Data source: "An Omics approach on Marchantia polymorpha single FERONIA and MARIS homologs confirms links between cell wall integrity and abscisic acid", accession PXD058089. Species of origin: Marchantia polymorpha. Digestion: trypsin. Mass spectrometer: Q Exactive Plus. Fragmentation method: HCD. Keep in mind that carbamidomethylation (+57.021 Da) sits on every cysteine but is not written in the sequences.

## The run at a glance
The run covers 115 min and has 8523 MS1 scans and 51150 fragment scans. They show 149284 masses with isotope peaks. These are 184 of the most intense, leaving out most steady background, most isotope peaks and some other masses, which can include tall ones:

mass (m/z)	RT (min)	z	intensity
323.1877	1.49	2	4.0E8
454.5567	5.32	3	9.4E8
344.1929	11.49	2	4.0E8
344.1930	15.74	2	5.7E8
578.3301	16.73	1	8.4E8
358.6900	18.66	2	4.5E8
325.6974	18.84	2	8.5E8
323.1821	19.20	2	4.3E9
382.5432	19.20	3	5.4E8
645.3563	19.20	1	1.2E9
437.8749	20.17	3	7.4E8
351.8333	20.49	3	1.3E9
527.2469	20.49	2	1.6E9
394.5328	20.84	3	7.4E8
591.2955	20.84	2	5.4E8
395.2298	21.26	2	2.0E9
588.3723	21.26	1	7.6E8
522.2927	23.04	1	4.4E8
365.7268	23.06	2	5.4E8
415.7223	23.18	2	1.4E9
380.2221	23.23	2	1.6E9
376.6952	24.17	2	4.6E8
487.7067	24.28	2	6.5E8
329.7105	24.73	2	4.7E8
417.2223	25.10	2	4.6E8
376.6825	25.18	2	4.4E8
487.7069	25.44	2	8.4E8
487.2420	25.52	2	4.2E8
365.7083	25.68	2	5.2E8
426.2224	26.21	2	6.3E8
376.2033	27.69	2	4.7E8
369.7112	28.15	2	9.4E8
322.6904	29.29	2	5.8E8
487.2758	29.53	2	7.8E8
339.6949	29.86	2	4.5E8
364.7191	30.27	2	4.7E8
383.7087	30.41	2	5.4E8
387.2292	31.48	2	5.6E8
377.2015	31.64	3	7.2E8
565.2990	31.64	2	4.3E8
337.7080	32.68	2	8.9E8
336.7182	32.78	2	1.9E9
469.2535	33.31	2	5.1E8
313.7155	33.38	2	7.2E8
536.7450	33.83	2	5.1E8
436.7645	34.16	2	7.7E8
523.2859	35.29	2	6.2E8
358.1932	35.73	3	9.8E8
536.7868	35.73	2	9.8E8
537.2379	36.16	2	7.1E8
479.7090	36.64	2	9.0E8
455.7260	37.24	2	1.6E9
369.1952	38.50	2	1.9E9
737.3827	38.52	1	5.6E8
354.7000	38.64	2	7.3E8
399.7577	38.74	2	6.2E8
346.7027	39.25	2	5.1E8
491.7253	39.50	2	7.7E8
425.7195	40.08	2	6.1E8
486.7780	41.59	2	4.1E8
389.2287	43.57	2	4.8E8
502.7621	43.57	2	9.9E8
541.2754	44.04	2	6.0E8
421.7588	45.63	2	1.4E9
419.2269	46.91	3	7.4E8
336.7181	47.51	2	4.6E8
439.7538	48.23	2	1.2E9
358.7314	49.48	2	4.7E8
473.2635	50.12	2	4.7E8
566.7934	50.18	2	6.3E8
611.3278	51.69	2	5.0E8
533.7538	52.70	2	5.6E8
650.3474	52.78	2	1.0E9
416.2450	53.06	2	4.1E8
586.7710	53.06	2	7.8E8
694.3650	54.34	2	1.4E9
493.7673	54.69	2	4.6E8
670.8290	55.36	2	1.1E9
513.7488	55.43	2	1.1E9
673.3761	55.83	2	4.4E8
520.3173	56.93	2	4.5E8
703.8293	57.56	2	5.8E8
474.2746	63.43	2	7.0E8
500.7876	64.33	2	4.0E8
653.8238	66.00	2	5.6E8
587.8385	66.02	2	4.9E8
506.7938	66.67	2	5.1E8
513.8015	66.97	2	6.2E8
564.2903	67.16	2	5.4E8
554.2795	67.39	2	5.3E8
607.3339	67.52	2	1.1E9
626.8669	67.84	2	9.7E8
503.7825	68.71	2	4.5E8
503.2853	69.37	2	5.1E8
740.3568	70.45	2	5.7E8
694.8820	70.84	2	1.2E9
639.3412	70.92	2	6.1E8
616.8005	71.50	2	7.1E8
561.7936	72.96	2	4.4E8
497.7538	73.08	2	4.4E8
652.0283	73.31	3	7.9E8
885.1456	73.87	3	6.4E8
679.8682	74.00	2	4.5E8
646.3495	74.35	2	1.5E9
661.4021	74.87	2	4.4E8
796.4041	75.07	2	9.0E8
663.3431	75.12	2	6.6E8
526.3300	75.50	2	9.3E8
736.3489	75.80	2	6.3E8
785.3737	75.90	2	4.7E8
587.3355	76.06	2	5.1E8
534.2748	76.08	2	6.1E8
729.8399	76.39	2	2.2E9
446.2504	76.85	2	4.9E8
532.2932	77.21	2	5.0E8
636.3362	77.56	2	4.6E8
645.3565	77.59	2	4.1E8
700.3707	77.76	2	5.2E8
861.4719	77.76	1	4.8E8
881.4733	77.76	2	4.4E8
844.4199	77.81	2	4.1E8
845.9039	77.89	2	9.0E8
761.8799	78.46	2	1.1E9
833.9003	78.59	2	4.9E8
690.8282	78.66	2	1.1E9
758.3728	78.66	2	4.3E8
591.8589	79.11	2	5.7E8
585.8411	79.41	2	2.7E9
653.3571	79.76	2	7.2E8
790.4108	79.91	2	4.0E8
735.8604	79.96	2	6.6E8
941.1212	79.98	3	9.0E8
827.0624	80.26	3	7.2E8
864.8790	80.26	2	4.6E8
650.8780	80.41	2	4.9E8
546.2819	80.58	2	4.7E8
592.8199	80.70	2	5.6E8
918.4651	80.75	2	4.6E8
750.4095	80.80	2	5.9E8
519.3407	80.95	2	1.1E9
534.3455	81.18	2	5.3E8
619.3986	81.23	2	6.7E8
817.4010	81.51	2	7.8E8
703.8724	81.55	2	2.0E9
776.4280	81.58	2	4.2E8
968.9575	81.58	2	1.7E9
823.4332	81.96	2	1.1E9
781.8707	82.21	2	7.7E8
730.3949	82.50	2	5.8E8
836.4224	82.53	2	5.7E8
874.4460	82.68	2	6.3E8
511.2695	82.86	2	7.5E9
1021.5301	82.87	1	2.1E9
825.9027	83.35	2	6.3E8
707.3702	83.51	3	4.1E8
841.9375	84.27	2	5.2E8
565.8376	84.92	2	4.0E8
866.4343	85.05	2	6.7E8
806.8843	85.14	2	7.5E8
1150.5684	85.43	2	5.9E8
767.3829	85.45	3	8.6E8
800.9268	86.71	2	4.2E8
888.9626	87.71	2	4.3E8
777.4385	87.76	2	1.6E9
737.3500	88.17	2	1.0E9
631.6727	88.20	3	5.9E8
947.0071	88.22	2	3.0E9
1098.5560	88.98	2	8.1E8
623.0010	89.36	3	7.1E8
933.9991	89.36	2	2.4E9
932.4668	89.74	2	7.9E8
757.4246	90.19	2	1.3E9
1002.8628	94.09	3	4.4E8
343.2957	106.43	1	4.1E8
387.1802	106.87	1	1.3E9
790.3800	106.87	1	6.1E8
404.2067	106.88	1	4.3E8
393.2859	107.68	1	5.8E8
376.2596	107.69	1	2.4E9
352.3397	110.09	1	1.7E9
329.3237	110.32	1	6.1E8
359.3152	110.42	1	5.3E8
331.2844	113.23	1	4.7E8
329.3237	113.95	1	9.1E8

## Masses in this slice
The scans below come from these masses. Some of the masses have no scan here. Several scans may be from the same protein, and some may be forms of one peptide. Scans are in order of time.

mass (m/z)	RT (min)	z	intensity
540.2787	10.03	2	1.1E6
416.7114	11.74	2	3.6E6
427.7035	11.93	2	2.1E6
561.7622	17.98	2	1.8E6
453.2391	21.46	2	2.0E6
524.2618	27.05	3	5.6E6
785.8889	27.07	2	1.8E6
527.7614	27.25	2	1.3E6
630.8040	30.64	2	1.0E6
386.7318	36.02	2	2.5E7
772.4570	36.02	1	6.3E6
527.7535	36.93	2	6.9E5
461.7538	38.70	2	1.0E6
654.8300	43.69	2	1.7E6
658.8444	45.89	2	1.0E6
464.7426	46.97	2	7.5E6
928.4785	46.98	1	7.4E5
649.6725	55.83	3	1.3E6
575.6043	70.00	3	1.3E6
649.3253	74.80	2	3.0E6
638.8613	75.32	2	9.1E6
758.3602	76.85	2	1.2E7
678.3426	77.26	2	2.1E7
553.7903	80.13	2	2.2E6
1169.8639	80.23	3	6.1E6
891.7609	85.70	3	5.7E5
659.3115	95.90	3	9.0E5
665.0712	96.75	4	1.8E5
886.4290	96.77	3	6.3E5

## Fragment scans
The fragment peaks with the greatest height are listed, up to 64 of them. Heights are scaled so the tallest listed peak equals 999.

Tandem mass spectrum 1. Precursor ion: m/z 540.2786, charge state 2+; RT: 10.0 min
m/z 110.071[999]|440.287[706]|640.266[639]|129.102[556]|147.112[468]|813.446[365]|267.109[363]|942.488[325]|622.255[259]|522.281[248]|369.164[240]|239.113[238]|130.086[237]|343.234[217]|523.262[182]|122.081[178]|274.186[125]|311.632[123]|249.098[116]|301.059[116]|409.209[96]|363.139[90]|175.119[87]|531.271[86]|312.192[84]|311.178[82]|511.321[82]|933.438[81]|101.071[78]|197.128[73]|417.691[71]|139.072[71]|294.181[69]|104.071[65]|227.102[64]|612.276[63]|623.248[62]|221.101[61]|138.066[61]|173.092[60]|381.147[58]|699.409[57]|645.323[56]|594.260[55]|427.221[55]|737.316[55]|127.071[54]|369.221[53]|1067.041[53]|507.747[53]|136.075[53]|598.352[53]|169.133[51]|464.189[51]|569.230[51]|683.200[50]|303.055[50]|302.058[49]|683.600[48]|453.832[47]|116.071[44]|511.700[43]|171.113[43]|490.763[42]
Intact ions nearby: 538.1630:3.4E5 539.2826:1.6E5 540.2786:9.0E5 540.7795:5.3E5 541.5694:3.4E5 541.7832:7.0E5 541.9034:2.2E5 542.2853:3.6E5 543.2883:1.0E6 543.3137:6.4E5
Possible peptides:
* HENTSAPPVK - confident, 99%
Marked peaks: immonium H (110.07); y4 (440.29); b6 (640.27); y1-H2O (129.10); y1 (147.11); y8 (813.45); b2 (267.11); y9 (942.49); b6-H2O (622.26); b7^2 (369.16); a2 (239.11); y1-NH3 (130.09); y3 (343.23); b6-H2O^2 (311.63); b2-H2O (249.10); b3-H2O (363.14); p-H2O^2 (531.27); y5 (511.32); b9 (933.44); int. PV (197.13); b8^2 (417.69); int. PPV (294.18); a6 (612.28); b6-NH3 (623.25); b3 (381.15); y7 (699.41); b7 (737.32); y6 (598.35); int. PV-CO (169.13); b4-H2O (464.19); b5 (569.23)

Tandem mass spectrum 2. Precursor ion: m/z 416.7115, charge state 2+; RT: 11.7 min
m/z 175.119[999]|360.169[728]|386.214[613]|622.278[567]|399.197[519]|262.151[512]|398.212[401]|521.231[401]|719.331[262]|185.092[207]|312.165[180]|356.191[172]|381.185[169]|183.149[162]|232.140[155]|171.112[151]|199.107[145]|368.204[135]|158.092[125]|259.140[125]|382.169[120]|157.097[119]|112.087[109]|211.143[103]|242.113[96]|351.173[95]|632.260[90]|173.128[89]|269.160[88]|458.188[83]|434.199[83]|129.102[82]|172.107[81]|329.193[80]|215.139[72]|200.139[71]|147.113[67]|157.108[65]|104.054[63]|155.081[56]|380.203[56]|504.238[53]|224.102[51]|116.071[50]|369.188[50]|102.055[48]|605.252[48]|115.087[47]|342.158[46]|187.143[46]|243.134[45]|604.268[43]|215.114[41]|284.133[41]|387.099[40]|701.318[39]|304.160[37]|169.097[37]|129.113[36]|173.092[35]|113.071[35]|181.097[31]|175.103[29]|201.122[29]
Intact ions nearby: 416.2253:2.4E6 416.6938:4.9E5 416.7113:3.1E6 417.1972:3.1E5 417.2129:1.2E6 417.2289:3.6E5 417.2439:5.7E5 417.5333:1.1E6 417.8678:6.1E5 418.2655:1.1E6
Possible peptides:
* LPTSGDSR - confident, 99%
Marked peaks: y1 (175.12); y7^2 (360.17); y6 (622.28); y2 (262.15); y5 (521.23); y7 (719.33); a2 (183.15); int. PT-CO (171.11); int. PT (199.11); y1-NH3 (158.09); immonium R-NH3 (112.09); b2 (211.14); int. PTSGD (458.19); y4 (434.20); y1-H2O (157.11); y6-NH3 (605.25); y6-H2O (604.27); y7-H2O (701.32); immonium R (129.11); int. PT-H2O (181.10)

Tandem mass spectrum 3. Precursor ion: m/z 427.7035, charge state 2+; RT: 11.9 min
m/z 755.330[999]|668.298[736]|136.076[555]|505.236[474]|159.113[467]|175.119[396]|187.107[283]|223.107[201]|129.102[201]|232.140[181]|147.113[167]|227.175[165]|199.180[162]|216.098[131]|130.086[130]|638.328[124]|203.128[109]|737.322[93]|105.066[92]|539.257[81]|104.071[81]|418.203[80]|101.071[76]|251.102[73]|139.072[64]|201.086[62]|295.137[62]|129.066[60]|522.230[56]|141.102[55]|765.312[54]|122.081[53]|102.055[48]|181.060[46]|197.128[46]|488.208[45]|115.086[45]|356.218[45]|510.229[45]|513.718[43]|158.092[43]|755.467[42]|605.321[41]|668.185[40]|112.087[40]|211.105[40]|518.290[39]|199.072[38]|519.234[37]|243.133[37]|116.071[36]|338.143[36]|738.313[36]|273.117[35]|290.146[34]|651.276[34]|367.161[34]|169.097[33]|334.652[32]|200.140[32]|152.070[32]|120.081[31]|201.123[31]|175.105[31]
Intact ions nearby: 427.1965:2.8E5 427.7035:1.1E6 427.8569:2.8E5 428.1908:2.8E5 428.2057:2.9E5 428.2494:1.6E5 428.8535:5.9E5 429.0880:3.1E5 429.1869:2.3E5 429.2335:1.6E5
Possible peptides:
* VSYSQDR - confident, 99%
Marked peaks: y6 (755.33); y5 (668.30); immonium Y (136.08); y4 (505.24); a2 (159.11); y1 (175.12); b2 (187.11); int. SY-CO (223.11); int. SQ (216.10); y6-H2O (737.32); y3 (418.20); immonium Q (101.07); int. SY (251.10); y4-NH3 (488.21); y1-NH3 (158.09); immonium R-NH3 (112.09); y2-NH3 (273.12); y2 (290.15); y5-NH3 (651.28); b2-H2O (169.10); y5^2 (334.65)

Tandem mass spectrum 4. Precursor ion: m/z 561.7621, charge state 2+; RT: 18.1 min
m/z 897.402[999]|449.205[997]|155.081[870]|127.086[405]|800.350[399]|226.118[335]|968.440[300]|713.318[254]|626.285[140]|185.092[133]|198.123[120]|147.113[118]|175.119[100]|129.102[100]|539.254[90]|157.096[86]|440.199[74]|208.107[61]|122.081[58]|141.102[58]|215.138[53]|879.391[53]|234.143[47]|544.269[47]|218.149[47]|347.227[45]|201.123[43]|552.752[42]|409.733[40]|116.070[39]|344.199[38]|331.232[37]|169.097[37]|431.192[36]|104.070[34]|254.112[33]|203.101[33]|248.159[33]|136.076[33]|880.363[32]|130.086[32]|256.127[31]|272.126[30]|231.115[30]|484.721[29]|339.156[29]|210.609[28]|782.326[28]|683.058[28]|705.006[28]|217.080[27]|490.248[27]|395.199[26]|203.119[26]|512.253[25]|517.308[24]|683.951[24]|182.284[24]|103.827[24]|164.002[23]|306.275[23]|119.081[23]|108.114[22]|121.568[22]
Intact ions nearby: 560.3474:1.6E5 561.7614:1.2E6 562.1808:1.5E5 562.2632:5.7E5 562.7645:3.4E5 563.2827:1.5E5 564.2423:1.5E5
Possible peptides:
* GPAPSSSGSGYR - confident, 99%
Marked peaks: y9 (897.40); y9^2 (449.21); b2 (155.08); a2 (127.09); y8 (800.35); b3 (226.12); y10 (968.44); y7 (713.32); y6 (626.29); int. PS (185.09); a3 (198.12); y1 (175.12); y5 (539.25); int. PS-CO (157.10); y9-H2O^2 (440.20); b3-H2O (208.11); int. PA-CO (141.10); y9-H2O (879.39); p-H2O^2 (552.75); int. PA (169.10); immonium Y (136.08); int. APS (256.13); y10^2 (484.72); y3 (395.20)

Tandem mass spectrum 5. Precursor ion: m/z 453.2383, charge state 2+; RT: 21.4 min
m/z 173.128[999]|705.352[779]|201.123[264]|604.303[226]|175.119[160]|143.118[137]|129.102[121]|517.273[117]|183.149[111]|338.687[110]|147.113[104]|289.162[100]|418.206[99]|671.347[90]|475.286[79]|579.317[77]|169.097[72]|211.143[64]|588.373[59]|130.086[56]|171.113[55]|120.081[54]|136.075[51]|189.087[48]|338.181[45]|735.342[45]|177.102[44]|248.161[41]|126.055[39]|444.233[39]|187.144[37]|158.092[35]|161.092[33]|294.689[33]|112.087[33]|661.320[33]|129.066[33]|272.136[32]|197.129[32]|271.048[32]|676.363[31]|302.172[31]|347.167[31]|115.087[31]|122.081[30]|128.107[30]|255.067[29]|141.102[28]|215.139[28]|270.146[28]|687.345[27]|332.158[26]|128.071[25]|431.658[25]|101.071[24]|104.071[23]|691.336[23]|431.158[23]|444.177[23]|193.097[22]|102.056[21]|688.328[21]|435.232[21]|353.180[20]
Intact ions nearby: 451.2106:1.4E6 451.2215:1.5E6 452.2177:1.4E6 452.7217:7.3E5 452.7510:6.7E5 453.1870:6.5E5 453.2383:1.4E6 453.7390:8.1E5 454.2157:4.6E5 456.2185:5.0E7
Possible peptides:
* SITSVENR - confident, 99%
Marked peaks: a2 (173.13); y6 (705.35); b2 (201.12); y5 (604.30); y1 (175.12); y4 (517.27); y2 (289.16); y3 (418.21); int. TS (189.09); p-H2O^2 (444.23); int. IT-CO (187.14); y1-NH3 (158.09); int. TS-CO (161.09); immonium R-NH3 (112.09); y2-NH3 (272.14); int. IT-H2O (197.13); b3 (302.17); int. IT (215.14); y6-H2O (687.35); immonium E (102.06); y6-NH3 (688.33); y6^2 (353.18)

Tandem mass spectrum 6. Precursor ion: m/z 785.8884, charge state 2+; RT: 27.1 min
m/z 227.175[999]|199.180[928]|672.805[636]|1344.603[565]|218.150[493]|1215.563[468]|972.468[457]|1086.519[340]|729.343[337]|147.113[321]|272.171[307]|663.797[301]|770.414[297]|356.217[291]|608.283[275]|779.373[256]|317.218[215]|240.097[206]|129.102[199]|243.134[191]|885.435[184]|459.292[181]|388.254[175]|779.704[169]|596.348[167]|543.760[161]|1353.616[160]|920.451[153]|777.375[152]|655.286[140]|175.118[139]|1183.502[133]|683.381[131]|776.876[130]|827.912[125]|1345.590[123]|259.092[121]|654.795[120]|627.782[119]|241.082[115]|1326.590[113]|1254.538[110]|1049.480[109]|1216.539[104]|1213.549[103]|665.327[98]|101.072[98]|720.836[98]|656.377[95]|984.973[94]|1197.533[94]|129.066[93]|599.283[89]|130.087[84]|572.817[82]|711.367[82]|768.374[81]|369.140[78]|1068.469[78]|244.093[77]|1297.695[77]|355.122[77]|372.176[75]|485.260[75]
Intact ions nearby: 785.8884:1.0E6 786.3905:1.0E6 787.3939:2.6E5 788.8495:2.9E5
Possible peptides:
* ILEENSDSSHAAVAK - confident, 99%
Marked peaks: b2 (227.18); a2 (199.18); y13^2 (672.81); y13 (1344.60); y2 (218.15); y12 (1215.56); y10 (972.47); y11 (1086.52); y14^2 (729.34); y1 (147.11); y13-H2O^2 (663.80); y8 (770.41); b3 (356.22); y12^2 (608.28); y3 (317.22); y1-H2O (129.10); int. LE (243.13); y9 (885.44); y5 (459.29); y4 (388.25); y6 (596.35); y11^2 (543.76); b13 (1353.62); p-NH3^2 (777.38); y7 (683.38); p-H2O^2 (776.88); int. EE (259.09); b12^2 (627.78); int. EE-H2O (241.08); y13-H2O (1326.59); y14-NH3^2 (720.84); y12-H2O (1197.53); y12-H2O^2 (599.28); y1-NH3 (130.09); int. EN (244.09); int. LEE (372.18); b4 (485.26)

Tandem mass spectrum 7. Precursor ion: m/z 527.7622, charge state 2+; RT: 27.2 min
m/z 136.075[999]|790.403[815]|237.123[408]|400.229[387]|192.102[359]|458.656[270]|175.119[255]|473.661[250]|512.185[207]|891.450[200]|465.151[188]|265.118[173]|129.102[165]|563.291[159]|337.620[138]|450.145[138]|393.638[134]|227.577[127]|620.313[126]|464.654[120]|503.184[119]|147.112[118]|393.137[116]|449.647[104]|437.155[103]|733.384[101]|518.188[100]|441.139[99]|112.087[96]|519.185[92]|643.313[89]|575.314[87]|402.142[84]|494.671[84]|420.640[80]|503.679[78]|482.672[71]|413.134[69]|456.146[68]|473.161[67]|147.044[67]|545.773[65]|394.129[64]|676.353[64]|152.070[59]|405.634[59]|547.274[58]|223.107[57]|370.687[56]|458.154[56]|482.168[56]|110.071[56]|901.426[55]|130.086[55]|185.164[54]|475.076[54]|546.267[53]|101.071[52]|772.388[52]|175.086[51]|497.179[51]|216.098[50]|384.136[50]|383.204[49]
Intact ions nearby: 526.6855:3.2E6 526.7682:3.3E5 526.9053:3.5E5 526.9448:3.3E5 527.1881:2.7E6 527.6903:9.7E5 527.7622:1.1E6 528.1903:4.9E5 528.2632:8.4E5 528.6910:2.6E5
Possible peptides:
* YTGGTSELAR - confident, 99%
Marked peaks: immonium Y (136.08); y8 (790.40); a2 (237.12); y1 (175.12); y9 (891.45); b2 (265.12); y7 (733.38); immonium R-NH3 (112.09); y5 (575.31); y8-H2O (772.39); int. TGG (216.10)

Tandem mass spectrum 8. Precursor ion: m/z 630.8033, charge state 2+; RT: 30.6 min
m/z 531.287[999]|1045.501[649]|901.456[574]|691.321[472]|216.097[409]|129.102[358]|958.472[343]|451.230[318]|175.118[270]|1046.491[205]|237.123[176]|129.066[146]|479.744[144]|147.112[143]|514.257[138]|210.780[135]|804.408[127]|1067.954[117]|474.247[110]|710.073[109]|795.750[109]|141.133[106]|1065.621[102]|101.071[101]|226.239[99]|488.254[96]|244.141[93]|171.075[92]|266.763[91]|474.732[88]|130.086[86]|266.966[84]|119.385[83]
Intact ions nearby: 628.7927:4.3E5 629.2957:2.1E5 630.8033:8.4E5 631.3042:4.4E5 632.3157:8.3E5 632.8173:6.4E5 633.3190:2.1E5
Possible peptides:
* TNSGPLCPTSAR - confident, 99%
Marked peaks: y5 (531.29); y10 (1045.50); y8 (901.46); y6 (691.32); b2 (216.10); y9 (958.47); y8^2 (451.23); y1 (175.12); y9^2 (479.74); y5-NH3 (514.26); y7 (804.41)

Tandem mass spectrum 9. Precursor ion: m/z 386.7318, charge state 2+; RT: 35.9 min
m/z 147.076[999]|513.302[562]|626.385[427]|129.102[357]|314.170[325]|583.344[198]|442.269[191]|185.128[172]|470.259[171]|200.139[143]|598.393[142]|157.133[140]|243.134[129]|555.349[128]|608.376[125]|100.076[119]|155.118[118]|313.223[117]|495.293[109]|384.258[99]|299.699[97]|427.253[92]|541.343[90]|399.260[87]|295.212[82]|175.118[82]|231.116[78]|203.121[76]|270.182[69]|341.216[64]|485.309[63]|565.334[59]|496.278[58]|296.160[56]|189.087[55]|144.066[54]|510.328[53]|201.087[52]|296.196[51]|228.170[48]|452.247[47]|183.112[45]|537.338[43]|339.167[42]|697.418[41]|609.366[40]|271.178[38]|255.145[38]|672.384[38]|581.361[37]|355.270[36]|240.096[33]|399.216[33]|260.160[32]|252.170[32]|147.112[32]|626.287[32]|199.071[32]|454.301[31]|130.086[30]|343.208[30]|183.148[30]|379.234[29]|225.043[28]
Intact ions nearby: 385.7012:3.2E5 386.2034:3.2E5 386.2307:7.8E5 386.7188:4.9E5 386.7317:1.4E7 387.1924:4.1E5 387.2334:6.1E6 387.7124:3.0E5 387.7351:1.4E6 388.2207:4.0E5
Possible peptides:
* AKLEALAG - confident, 99%
Marked peaks: y2 (147.08); b5 (513.30); b6 (626.39); int. LEA (314.17); b4 (442.27); int. AL (185.13); b2 (200.14); a6 (598.39); int. AL-CO (157.13); int. LE (243.13); b6-H2O (608.38); b3 (313.22); b5-H2O (495.29); int. LEAL (427.25); b3-H2O (295.21); a5 (485.31); b5-NH3 (496.28); int. LEA-H2O (296.16); int. EA (201.09); b3-NH3 (296.20); b2-NH3 (183.11); b7 (697.42); b6-NH3 (609.37); y3 (260.16)

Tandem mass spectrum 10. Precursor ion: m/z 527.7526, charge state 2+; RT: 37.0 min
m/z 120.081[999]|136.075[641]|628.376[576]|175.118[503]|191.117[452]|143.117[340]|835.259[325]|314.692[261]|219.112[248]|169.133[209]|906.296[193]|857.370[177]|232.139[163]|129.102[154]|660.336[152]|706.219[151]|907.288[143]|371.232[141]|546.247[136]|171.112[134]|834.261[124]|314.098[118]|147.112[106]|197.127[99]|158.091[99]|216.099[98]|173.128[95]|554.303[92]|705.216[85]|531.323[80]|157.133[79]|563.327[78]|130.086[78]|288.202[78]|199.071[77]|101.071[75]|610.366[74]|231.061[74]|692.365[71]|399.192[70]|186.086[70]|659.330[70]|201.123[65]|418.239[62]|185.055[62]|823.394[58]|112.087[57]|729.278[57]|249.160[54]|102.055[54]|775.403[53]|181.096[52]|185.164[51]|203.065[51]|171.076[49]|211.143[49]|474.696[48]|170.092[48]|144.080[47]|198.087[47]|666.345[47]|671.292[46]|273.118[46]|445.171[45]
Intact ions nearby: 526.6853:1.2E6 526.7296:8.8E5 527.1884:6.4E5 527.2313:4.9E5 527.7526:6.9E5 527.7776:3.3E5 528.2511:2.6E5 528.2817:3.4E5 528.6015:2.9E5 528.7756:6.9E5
Possible peptides:
* TNM(+15.99)EFLQR - likely, 70%
Marked peaks: immonium F (120.08); y1 (175.12); y1-NH3 (158.09); b2 (216.10); y4 (563.33); b2-NH3 (199.07); immonium Q (101.07); y5 (692.37); immonium R-NH3 (112.09); immonium E (102.06); b2-H2O (198.09)

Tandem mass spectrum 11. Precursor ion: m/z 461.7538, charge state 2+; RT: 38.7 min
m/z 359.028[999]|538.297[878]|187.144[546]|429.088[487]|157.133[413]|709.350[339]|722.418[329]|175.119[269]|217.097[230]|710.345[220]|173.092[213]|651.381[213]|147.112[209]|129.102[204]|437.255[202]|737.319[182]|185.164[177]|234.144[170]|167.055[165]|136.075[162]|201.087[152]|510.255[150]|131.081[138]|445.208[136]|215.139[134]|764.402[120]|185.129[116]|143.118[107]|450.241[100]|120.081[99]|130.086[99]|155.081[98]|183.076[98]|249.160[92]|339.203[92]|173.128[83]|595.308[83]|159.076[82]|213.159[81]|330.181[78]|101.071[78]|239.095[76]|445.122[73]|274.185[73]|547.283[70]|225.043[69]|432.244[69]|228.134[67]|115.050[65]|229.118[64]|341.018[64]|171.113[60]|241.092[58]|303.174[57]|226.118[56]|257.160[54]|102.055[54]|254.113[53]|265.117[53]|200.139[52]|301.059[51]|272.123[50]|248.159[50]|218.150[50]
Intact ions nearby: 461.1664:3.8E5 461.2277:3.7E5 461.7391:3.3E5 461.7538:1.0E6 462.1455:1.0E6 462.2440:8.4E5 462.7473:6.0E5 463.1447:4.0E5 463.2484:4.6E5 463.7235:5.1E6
Possible peptides:
* EAAITYVR - confident, 99%
Marked peaks: y4 (538.30); y6 (722.42); y1 (175.12); a2 (173.09); y5 (651.38); y3 (437.26); immonium Y (136.08); b2 (201.09); b2-H2O (183.08); y2 (274.19); y2-NH3 (257.16); a1 (102.06); b3-H2O (254.11); b3 (272.12)

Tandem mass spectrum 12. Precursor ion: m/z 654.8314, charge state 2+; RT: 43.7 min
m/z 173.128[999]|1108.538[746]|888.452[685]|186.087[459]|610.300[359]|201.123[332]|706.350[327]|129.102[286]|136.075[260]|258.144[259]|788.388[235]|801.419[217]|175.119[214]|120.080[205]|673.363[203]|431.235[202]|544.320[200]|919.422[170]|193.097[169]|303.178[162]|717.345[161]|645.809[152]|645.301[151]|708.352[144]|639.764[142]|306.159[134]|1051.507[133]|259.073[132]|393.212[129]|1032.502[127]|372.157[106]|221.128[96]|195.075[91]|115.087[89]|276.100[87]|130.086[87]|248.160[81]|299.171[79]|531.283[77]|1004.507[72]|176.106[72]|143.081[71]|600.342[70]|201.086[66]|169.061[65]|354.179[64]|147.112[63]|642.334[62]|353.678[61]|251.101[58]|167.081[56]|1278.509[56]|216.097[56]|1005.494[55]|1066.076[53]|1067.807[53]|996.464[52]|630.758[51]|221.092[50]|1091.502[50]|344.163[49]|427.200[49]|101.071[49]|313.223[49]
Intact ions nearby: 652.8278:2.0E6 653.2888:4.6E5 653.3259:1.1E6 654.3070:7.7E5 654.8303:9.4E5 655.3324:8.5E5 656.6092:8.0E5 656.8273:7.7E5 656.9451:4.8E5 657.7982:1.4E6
Possible peptides:
* SIGYSQEIQQR - confident, 99%
Marked peaks: a2 (173.13); y9 (1108.54); y7 (888.45); b2 (201.12); immonium Y (136.08); b3 (258.14); y6 (801.42); y1 (175.12); y5 (673.36); y3 (431.24); y4 (544.32); int. GY-CO (193.10); y2 (303.18); y8 (1051.51); int. YS (251.10); int. SQ (216.10); int. GY (221.09); y9-NH3 (1091.50); immonium Q (101.07)

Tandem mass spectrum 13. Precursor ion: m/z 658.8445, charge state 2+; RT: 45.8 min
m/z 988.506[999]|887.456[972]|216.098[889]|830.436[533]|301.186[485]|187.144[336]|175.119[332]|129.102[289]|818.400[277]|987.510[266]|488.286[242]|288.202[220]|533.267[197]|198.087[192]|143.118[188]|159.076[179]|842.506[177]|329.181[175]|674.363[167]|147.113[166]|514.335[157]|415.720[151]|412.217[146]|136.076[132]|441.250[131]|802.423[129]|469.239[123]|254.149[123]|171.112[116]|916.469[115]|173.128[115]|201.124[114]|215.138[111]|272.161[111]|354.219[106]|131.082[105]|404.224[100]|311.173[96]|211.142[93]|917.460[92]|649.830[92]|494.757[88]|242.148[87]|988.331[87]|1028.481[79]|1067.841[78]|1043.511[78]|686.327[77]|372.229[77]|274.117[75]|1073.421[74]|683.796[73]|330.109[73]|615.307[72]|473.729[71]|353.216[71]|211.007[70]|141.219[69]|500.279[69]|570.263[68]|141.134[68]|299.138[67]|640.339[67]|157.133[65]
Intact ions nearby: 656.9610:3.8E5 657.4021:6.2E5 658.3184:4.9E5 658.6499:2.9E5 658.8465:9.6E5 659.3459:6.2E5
Possible peptides:
* TGGLTGPSIETQR - confident, 99%
Marked peaks: y9 (988.51); y8 (887.46); b3 (216.10); y7 (830.44); a4 (301.19); int. LT-CO (187.14); y1 (175.12); y4 (533.27); b3-H2O (198.09); int. GL-CO (143.12); b2 (159.08); b4 (329.18); y7^2 (415.72); b5-H2O (412.22); b6-H2O (469.24); int. GLT-H2O (254.15); int. GL (171.11); int. SI-CO (173.13); int. SI (201.12); int. LT (215.14); int. GLT (272.16); a2 (131.08); y3 (404.22); b4-H2O (311.17); y9^2 (494.76)

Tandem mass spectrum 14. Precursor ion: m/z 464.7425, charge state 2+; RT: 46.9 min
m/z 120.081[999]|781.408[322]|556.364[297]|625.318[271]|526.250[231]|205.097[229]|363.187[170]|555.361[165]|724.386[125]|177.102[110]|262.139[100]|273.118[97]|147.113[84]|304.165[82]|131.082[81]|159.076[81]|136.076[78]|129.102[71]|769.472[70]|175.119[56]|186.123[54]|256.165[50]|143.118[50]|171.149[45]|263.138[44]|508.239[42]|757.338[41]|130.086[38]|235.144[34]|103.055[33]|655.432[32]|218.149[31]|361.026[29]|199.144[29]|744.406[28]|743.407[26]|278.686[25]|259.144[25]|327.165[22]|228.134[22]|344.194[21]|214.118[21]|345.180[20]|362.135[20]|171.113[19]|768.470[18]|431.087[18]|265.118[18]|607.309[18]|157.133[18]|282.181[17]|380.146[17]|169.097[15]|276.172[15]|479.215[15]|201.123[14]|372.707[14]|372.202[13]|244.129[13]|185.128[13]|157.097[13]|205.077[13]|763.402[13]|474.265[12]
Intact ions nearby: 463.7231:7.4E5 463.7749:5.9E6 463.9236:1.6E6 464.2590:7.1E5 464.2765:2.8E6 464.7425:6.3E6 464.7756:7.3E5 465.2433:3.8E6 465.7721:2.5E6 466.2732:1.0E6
Possible peptides:
* FGVVYTDK - confident, 99%
Marked peaks: immonium F (120.08); y7 (781.41); y5 (625.32); y4 (526.25); b2 (205.10); y3 (363.19); y6 (724.39); a2 (177.10); y2 (262.14); y1 (147.11); b3 (304.17); immonium Y (136.08); y1-H2O (129.10); int. GVV (256.17); int. VV-CO (171.15); int. VY (263.14); y4-H2O (508.24); y1-NH3 (130.09); int. VY-CO (235.14); int. VV (199.14); y3-H2O (345.18); int. YTD-H2O (362.14); int. YT (265.12); y5-H2O (607.31); int. YTD (380.15); a3 (276.17); int. VYTD (479.22); y2-H2O (244.13); int. GV (157.10); y7-H2O (763.40)

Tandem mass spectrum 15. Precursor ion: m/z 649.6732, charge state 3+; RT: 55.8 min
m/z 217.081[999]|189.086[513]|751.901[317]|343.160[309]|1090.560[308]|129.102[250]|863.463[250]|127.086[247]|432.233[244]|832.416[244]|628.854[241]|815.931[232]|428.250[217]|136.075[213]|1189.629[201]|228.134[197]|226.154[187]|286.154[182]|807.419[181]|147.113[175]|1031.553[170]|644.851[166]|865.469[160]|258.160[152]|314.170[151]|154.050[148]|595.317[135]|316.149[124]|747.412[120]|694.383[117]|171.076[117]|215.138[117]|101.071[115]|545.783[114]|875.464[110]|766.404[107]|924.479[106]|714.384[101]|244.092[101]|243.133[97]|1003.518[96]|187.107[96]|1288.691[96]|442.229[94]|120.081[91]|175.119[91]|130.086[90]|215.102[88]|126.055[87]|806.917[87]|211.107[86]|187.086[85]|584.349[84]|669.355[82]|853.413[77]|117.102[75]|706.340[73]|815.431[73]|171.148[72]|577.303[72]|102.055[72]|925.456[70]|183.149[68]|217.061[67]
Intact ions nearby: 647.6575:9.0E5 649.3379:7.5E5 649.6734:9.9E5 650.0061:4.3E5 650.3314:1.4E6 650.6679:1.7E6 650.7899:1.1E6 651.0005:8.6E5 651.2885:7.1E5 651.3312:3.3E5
Possible peptides:
* SEVQDVVVSQQYRPPSK at M+1 - confident, 99%
Marked peaks: b2 (217.08); a2 (189.09); y13^2 (751.90); int. VQD (343.16); y9 (1090.56); y1-H2O (129.10); y14^2 (815.93); y4 (428.25); immonium Y (136.08); y10 (1189.63); int. VQ (228.13); y14-NH3^2 (807.42); y1 (147.11); y11^2 (644.85); y15^2 (865.47); y3-NH3 (314.17); y10^2 (595.32); b3 (316.15); y6 (747.41); y12^2 (694.38); immonium Q (101.07); y9^2 (545.78); y7 (875.46); int. QD (244.09); y8 (1003.52); int. VS (187.11); y11 (1288.69); int. VQDV (442.23); y1-NH3 (130.09); int. DV (215.10); y14-H2O^2 (806.92); y5 (584.35); immonium E (102.06); b9-H2O (925.46)

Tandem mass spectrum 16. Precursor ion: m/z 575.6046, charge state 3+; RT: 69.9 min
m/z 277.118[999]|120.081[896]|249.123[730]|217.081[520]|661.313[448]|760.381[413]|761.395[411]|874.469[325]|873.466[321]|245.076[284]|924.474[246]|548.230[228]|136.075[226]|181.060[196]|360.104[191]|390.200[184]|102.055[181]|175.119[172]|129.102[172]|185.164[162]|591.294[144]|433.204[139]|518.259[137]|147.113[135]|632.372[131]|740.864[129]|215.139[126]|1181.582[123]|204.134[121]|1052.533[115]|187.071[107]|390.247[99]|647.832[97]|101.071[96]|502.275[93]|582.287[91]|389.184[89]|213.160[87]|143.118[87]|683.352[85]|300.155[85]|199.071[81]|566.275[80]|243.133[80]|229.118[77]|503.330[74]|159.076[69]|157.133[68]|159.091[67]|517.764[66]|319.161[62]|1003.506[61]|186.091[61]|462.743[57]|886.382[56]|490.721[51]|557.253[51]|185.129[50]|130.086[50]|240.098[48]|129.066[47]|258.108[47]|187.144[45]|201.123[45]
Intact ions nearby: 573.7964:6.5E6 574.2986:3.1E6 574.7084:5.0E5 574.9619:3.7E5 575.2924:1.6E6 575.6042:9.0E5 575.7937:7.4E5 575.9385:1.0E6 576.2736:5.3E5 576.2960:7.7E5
Possible peptides:
* DEDALEQYEEISKR - confident, 99%
Marked peaks: a2 (217.08); b2 (245.08); y7 (924.47); immonium Y (136.08); b3 (360.10); immonium E (102.06); y1 (175.12); y9^2 (591.29); y8-NH3^2 (518.26); y5 (632.37); y12^2 (740.86); y9 (1181.58); y8 (1052.53); y3 (390.25); y10^2 (647.83); immonium Q (101.07); y9-H2O^2 (582.29); y11^2 (683.35); int. DAL (300.16); y4 (503.33); y8-H2O^2 (517.76); y7^2 (462.74)

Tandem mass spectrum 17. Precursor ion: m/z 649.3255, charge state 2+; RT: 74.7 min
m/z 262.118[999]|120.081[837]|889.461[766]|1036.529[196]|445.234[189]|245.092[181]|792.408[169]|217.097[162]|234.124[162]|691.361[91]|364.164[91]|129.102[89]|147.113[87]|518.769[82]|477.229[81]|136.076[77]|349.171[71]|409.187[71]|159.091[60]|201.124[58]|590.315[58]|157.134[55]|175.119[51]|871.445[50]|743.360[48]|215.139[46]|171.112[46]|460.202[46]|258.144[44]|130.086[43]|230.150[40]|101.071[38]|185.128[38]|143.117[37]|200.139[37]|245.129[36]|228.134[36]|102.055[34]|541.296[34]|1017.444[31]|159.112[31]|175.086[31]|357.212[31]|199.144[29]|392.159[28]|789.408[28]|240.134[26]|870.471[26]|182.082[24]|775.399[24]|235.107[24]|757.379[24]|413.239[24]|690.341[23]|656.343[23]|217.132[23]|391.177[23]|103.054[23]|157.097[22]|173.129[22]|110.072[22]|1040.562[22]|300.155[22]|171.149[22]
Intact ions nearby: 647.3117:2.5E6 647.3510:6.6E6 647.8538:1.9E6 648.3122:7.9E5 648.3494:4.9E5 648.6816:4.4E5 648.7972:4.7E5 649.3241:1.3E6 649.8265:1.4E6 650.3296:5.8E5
Possible peptides:
* FNFPTTLQSDK - confident, 99%
Marked peaks: b2 (262.12); immonium F (120.08); y8 (889.46); y8^2 (445.23); b2-NH3 (245.09); y7 (792.41); a2 (234.12); y6 (691.36); y1-H2O (129.10); y1 (147.11); y9^2 (518.77); y4 (477.23); y3 (349.17); b3 (409.19); y5 (590.32); y8-H2O (871.45); int. TL (215.14); y4-NH3 (460.20); y1-NH3 (130.09); immonium Q (101.07); int. FP (245.13); int. PTTLQ (541.30); b3-NH3 (392.16); int. PTTL (413.24); int. FP-CO (217.13); b3-H2O (391.18); int. PTT (300.16)

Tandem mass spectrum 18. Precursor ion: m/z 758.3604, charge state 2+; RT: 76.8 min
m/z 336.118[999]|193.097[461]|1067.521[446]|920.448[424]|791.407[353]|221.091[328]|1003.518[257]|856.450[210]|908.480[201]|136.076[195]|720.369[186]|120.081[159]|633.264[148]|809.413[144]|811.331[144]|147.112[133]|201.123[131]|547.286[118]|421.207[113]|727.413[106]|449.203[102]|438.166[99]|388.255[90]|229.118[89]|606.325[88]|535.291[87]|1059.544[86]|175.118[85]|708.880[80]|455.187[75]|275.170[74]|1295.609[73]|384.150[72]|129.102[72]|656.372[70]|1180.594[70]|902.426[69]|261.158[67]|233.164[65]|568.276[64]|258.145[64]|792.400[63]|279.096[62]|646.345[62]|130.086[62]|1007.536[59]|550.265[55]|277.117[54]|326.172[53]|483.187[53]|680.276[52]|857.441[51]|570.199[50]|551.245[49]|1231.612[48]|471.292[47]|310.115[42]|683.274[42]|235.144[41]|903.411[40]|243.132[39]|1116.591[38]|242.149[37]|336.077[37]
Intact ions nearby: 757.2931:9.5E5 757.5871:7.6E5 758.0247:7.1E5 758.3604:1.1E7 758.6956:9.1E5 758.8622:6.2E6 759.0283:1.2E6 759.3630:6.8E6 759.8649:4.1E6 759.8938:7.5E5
Possible peptides:
* GYDLFEANAM(+15.99)LQK - confident, 99%
Marked peaks: b3 (336.12); a2 (193.10); y9 (1067.52); y8 (920.45); y7 (791.41); b2 (221.09); y9-CH4SO (1003.52); y8-CH4SO (856.45); immonium Y (136.08); y6 (720.37); immonium F (120.08); y1 (147.11); int. DL-CO (201.12); a4 (421.21); y7-CH4SO (727.41); b4 (449.20); y3 (388.26); int. DL (229.12); y5 (606.33); y4 (535.29); y2 (275.17); y1-H2O (129.10); y6-CH4SO (656.37); y10 (1180.59); int. LF (261.16); int. LF-CO (233.16); y2-NH3 (258.15); int. YD (279.10); y1-NH3 (130.09); int. FE (277.12); y4-CH4SO (471.29); int. LQ (242.15)

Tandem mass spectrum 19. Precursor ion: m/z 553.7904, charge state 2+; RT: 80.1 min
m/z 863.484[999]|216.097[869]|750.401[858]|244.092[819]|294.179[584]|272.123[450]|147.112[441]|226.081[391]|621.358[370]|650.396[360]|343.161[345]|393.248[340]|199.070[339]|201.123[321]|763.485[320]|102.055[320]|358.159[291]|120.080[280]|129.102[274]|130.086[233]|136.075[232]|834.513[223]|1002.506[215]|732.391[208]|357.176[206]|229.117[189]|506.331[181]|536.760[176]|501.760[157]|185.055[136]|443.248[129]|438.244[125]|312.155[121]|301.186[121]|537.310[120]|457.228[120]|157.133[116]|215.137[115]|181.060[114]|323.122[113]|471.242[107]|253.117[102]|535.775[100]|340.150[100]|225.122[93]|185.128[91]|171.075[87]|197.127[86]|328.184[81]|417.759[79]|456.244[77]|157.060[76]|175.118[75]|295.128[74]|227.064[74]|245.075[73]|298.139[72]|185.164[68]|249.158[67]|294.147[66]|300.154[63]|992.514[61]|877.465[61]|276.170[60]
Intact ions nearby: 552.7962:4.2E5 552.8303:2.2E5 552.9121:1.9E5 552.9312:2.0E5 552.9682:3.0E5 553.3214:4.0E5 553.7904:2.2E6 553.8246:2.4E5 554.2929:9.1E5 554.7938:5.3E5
Possible peptides:
* NELEDIVFK - confident, 99%
Marked peaks: y7 (863.48); a2 (216.10); y6 (750.40); b2 (244.09); y2 (294.18); y1 (147.11); b2-H2O (226.08); y5 (621.36); y3 (393.25); int. DI-CO (201.12); immonium E (102.06); int. LED (358.16); immonium F (120.08); y1-H2O (129.10); y1-NH3 (130.09); y6-H2O (732.39); b3 (357.18); int. DI (229.12); y4 (506.33); int. EDIV (457.23); int. LEDI (471.24); b3-NH3 (340.15); int. DIV (328.18); b2-NH3 (227.06); int. ED (245.08); y2-H2O (276.17)

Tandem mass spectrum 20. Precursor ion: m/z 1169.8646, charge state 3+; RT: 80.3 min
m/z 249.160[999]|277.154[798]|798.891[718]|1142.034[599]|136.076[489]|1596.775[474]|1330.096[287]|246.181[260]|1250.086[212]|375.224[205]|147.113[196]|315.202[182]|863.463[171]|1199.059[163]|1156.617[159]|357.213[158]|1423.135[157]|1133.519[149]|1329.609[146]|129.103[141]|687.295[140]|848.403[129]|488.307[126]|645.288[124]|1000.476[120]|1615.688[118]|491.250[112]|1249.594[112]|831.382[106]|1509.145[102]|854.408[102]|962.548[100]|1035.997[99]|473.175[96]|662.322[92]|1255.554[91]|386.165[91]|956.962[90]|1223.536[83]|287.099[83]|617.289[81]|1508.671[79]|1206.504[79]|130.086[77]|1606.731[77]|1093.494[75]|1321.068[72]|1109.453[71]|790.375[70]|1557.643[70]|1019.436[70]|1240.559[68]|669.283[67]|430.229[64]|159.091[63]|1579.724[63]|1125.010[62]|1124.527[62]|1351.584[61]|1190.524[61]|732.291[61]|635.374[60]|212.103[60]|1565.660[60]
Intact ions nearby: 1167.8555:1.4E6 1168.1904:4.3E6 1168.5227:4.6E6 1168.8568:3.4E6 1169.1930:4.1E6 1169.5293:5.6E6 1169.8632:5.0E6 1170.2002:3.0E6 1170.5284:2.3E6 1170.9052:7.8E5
Possible peptides:
* YIVDGNWCTNPDASSTQPNNDGHVNNFIEVK at M+2 - probable, 95%
Marked peaks: a2 (249.16); b2 (277.15); y14^2 (798.89); y21^2 (1142.03); immonium Y (136.08); y14 (1596.78); y2 (246.18); y23^2 iso1 (1250.09); y3 (375.22); y1 (147.11); y7 (863.46); y22^2 (1199.06); y10 (1156.62); y3-H2O (357.21); y21-NH3^2 (1133.52); y24^2 (1329.61); y1-H2O (129.10); b7 (848.40); y4 (488.31); b6-NH3 (645.29); y18^2 (1000.48); b4 (491.25); y23^2 (1249.59); y15-NH3^2 (854.41); y19^2 (1036.00); int. DGNW (473.18); b6 (662.32); int. VDGN (386.17); y17^2 (956.96); int. DGN (287.10); y1-NH3 (130.09); y24-NH3^2 (1321.07); y14-NH3^2 (790.38); immonium W (159.09); y5 (635.37); int. NP (212.10)

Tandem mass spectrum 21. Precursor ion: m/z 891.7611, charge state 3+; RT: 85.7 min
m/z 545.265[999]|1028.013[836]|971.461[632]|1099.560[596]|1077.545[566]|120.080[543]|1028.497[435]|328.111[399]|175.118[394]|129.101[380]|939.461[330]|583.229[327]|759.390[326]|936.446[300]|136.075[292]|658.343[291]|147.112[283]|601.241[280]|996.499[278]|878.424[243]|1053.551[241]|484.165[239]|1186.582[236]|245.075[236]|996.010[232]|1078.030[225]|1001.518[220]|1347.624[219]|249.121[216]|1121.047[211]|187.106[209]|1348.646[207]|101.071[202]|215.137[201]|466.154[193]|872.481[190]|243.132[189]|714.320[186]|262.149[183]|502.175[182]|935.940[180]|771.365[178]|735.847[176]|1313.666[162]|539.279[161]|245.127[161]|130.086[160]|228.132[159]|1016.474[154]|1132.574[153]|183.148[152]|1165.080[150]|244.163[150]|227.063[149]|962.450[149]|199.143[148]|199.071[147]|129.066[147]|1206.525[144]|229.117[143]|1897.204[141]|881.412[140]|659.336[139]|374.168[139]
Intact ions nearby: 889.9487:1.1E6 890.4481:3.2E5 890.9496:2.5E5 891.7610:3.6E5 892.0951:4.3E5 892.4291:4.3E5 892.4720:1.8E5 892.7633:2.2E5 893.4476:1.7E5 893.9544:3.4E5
Possible peptides:
* EDTSSVLADTIAHM(+15.99)GQELTLPGESR - confident, 99%
Marked peaks: y5 (545.27); y19^2 (1028.01); y18^2 (971.46); y20^2 (1077.55); b3-H2O (328.11); y1 (175.12); y18-CH4SO^2 (939.46); y7 (759.39); y17^2 iso1 (936.45); y6 (658.34); b6-H2O (601.24); y16^2 (878.42); y11 (1186.58); b2 (245.08); y19-CH4SO^2 (996.01); y9 (1001.52); y21^2 (1121.05); int. SV (187.11); immonium Q (101.07); int. TI (215.14); y8 (872.48); int. EL (243.13); b7-H2O (714.32); y2 (262.15); b5-H2O (502.18); y17^2 (935.94); y14^2 (771.37); y13^2 (735.85); y2-NH3 (245.13); b2-H2O (227.06); y18-H2O^2 (962.45); y3-NH3 (374.17)

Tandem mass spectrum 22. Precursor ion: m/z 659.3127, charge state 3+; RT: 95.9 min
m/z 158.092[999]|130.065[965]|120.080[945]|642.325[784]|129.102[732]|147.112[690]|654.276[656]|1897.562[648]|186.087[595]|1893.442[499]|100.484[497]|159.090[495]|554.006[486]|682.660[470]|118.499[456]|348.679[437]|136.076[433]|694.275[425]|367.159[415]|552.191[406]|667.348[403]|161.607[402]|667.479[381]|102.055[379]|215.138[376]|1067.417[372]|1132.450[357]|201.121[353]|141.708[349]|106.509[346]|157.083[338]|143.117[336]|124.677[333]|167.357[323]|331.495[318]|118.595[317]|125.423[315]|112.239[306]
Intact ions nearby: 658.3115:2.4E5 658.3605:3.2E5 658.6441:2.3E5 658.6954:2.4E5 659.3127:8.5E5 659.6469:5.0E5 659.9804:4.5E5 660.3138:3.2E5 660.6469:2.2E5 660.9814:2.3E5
Possible peptides: unknown

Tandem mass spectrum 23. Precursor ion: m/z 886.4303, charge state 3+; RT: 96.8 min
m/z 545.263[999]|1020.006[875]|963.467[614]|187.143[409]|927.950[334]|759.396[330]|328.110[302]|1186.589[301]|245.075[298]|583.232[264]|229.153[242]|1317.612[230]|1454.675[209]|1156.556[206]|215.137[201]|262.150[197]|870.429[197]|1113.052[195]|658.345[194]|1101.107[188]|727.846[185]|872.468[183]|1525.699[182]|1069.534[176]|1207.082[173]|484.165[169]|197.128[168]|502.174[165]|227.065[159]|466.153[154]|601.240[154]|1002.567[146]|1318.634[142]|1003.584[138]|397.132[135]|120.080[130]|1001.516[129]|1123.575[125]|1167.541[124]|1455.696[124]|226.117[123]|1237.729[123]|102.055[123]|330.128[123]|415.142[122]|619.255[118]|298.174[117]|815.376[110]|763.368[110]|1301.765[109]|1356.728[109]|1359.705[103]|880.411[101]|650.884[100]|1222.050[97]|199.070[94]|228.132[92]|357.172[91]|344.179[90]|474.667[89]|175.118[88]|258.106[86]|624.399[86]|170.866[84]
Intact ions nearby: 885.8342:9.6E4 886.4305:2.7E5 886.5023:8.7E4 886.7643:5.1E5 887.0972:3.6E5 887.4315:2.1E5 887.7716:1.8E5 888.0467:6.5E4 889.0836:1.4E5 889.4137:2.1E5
Against scan 21, the neutral mass is about 15.99 Da lighter. Shared peaks include scan 21's y1, y2, y5, y6, y7, y8, y9 and y11. Moved by the same mass, divided by the ion's charge: scan 21's y13^2 to 727.85, y14^2 to 763.37, y16^2 to 870.43, y17^2 to 927.95, y18^2 to 963.47.
Possible peptides:
* EDTSSVLADTIAHMGQELTLPGESR - confident, 99%
Marked peaks: y5 (545.26); y19^2 (1020.01); y18^2 (963.47); int. TI-CO (187.14); y17^2 (927.95); y7 (759.40); b3-H2O (328.11); y11 (1186.59); b2 (245.08); y12 (1317.61); y13 (1454.68); y22^2 (1156.56); int. TI (215.14); y2 (262.15); y16^2 (870.43); y21^2 (1113.05); y6 (658.35); y13^2 (727.85); y8 (872.47); y14 (1525.70); y20^2 (1069.53); y23^2 (1207.08); int. TI-H2O (197.13); b5-H2O (502.17); b2-H2O (227.07); b6-H2O (601.24); y9 (1001.52); a1 (102.06); b4-H2O (415.14); b6 (619.26); y14^2 (763.37); p-H2O^3 (880.41); int. ELT (344.18); y1 (175.12); int. QE (258.11)

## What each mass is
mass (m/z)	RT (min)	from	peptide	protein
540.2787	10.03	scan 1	HENTSAPPVK	THO complex subunit 2 (A0AAF6AS82)
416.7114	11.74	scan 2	LPTSGDSR	Uncharacterized protein (A0A176W049)
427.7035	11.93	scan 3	VSYSQDR	Uncharacterized protein (A0A176W049)
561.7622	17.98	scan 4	GPAPSSSGSGYR	C3H1-type domain-containing protein (A0A2R6X7V9)
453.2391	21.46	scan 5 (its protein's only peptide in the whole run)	SITSVENR	Uncharacterized protein (A0A176VSX1) (rests on one peptide)
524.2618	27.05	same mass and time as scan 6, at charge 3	ILEENSDSSHAAVAK	THO complex subunit 2 (A0AAF6AS82)
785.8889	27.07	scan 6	ILEENSDSSHAAVAK	THO complex subunit 2 (A0AAF6AS82)
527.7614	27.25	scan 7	YTGGTSELAR	Uncharacterized protein (A0A176W1V1)
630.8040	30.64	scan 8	TNSGPLCPTSAR	Polysaccharide lyase (A0AAF6B594)
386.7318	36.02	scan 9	AKLEALAG	Tyrosine specific protein phosphatases domain-containing protein (A0AAF6ASK5)
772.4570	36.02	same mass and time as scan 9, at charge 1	AKLEALAG	Tyrosine specific protein phosphatases domain-containing protein (A0AAF6ASK5)
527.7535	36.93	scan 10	TNM(+15.99)EFLQR (uncertain)	THO complex subunit 2 (A0AAF6AS82), if the peptide is right
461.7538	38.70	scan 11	EAAITYVR	Uncharacterized protein (A0A176W1V1)
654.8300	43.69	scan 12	SIGYSQEIQQR	Uncharacterized protein (A0A176W1V1)
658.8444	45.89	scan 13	TGGLTGPSIETQR	Uncharacterized protein (A0A176WPF7)
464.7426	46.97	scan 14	FGVVYTDK	Lon N-terminal domain-containing protein (A0A176VIN7)
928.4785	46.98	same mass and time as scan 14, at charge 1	FGVVYTDK	Lon N-terminal domain-containing protein (A0A176VIN7)
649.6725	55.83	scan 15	SEVQDVVVSQQYRPPSK at M+1	THO complex subunit 2 (A0AAF6AS82)
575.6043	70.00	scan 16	DEDALEQYEEISKR	THO complex subunit 2 (A0AAF6AS82)
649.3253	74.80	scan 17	FNFPTTLQSDK	Polysaccharide lyase (A0AAF6B594)
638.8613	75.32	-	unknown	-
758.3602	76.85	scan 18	GYDLFEANAM(+15.99)LQK	Tyrosine specific protein phosphatases domain-containing protein (A0AAF6ASK5)
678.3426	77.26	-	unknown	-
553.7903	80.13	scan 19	NELEDIVFK	Uncharacterized protein (A0A176WPF7)
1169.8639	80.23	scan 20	YIVDGNWCTNPDASSTQPNNDGHVNNFIEVK at M+2	Tyrosine specific protein phosphatases domain-containing protein (A0AAF6ASK5)
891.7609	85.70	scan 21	EDTSSVLADTIAHM(+15.99)GQELTLPGESR	THO complex subunit 2 (A0AAF6AS82)
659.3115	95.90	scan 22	unknown	-
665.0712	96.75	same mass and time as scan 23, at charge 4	EDTSSVLADTIAHMGQELTLPGESR	THO complex subunit 2 (A0AAF6AS82)
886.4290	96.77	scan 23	EDTSSVLADTIAHMGQELTLPGESR	THO complex subunit 2 (A0AAF6AS82)

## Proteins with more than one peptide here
- Scans 1, 6, 15, 16, 21 and 23: 5 peptides of THO complex subunit 2 (Mp_1g20320, A0AAF6AS82). These scans cover residues 71-95, 286-299, 966-980, 1313-1322 and 1542-1558 of its 1978 residues. Scan 10 may belong here too.
- Scans 2 and 3: 2 peptides of Uncharacterized protein (AXG93_815s1090, A0A176W049). These scans cover residues 36-50 of its 191 residues.
- Scans 7, 11 and 12: 3 peptides of Uncharacterized protein (AXG93_1774s1500, A0A176W1V1). These scans cover residues 97-104, 203-212 and 347-357 of its 534 residues.
- Scans 8 and 17: 2 peptides of Polysaccharide lyase (Mp_4g01700, A0AAF6B594). These scans cover residues 195-206 and 252-262 of its 309 residues.
- Scans 9, 18 and 20: 3 peptides of Tyrosine specific protein phosphatases domain-containing protein (Mp_1g21210, A0AAF6ASK5). These scans cover residues 229-241, 319-349 and 378-385 of its 385 residues.
- Scans 13 and 19: 2 peptides of Uncharacterized protein (AXG93_1593s1410, A0A176WPF7). These scans cover residues 9-21 and 192-200 of its 269 residues.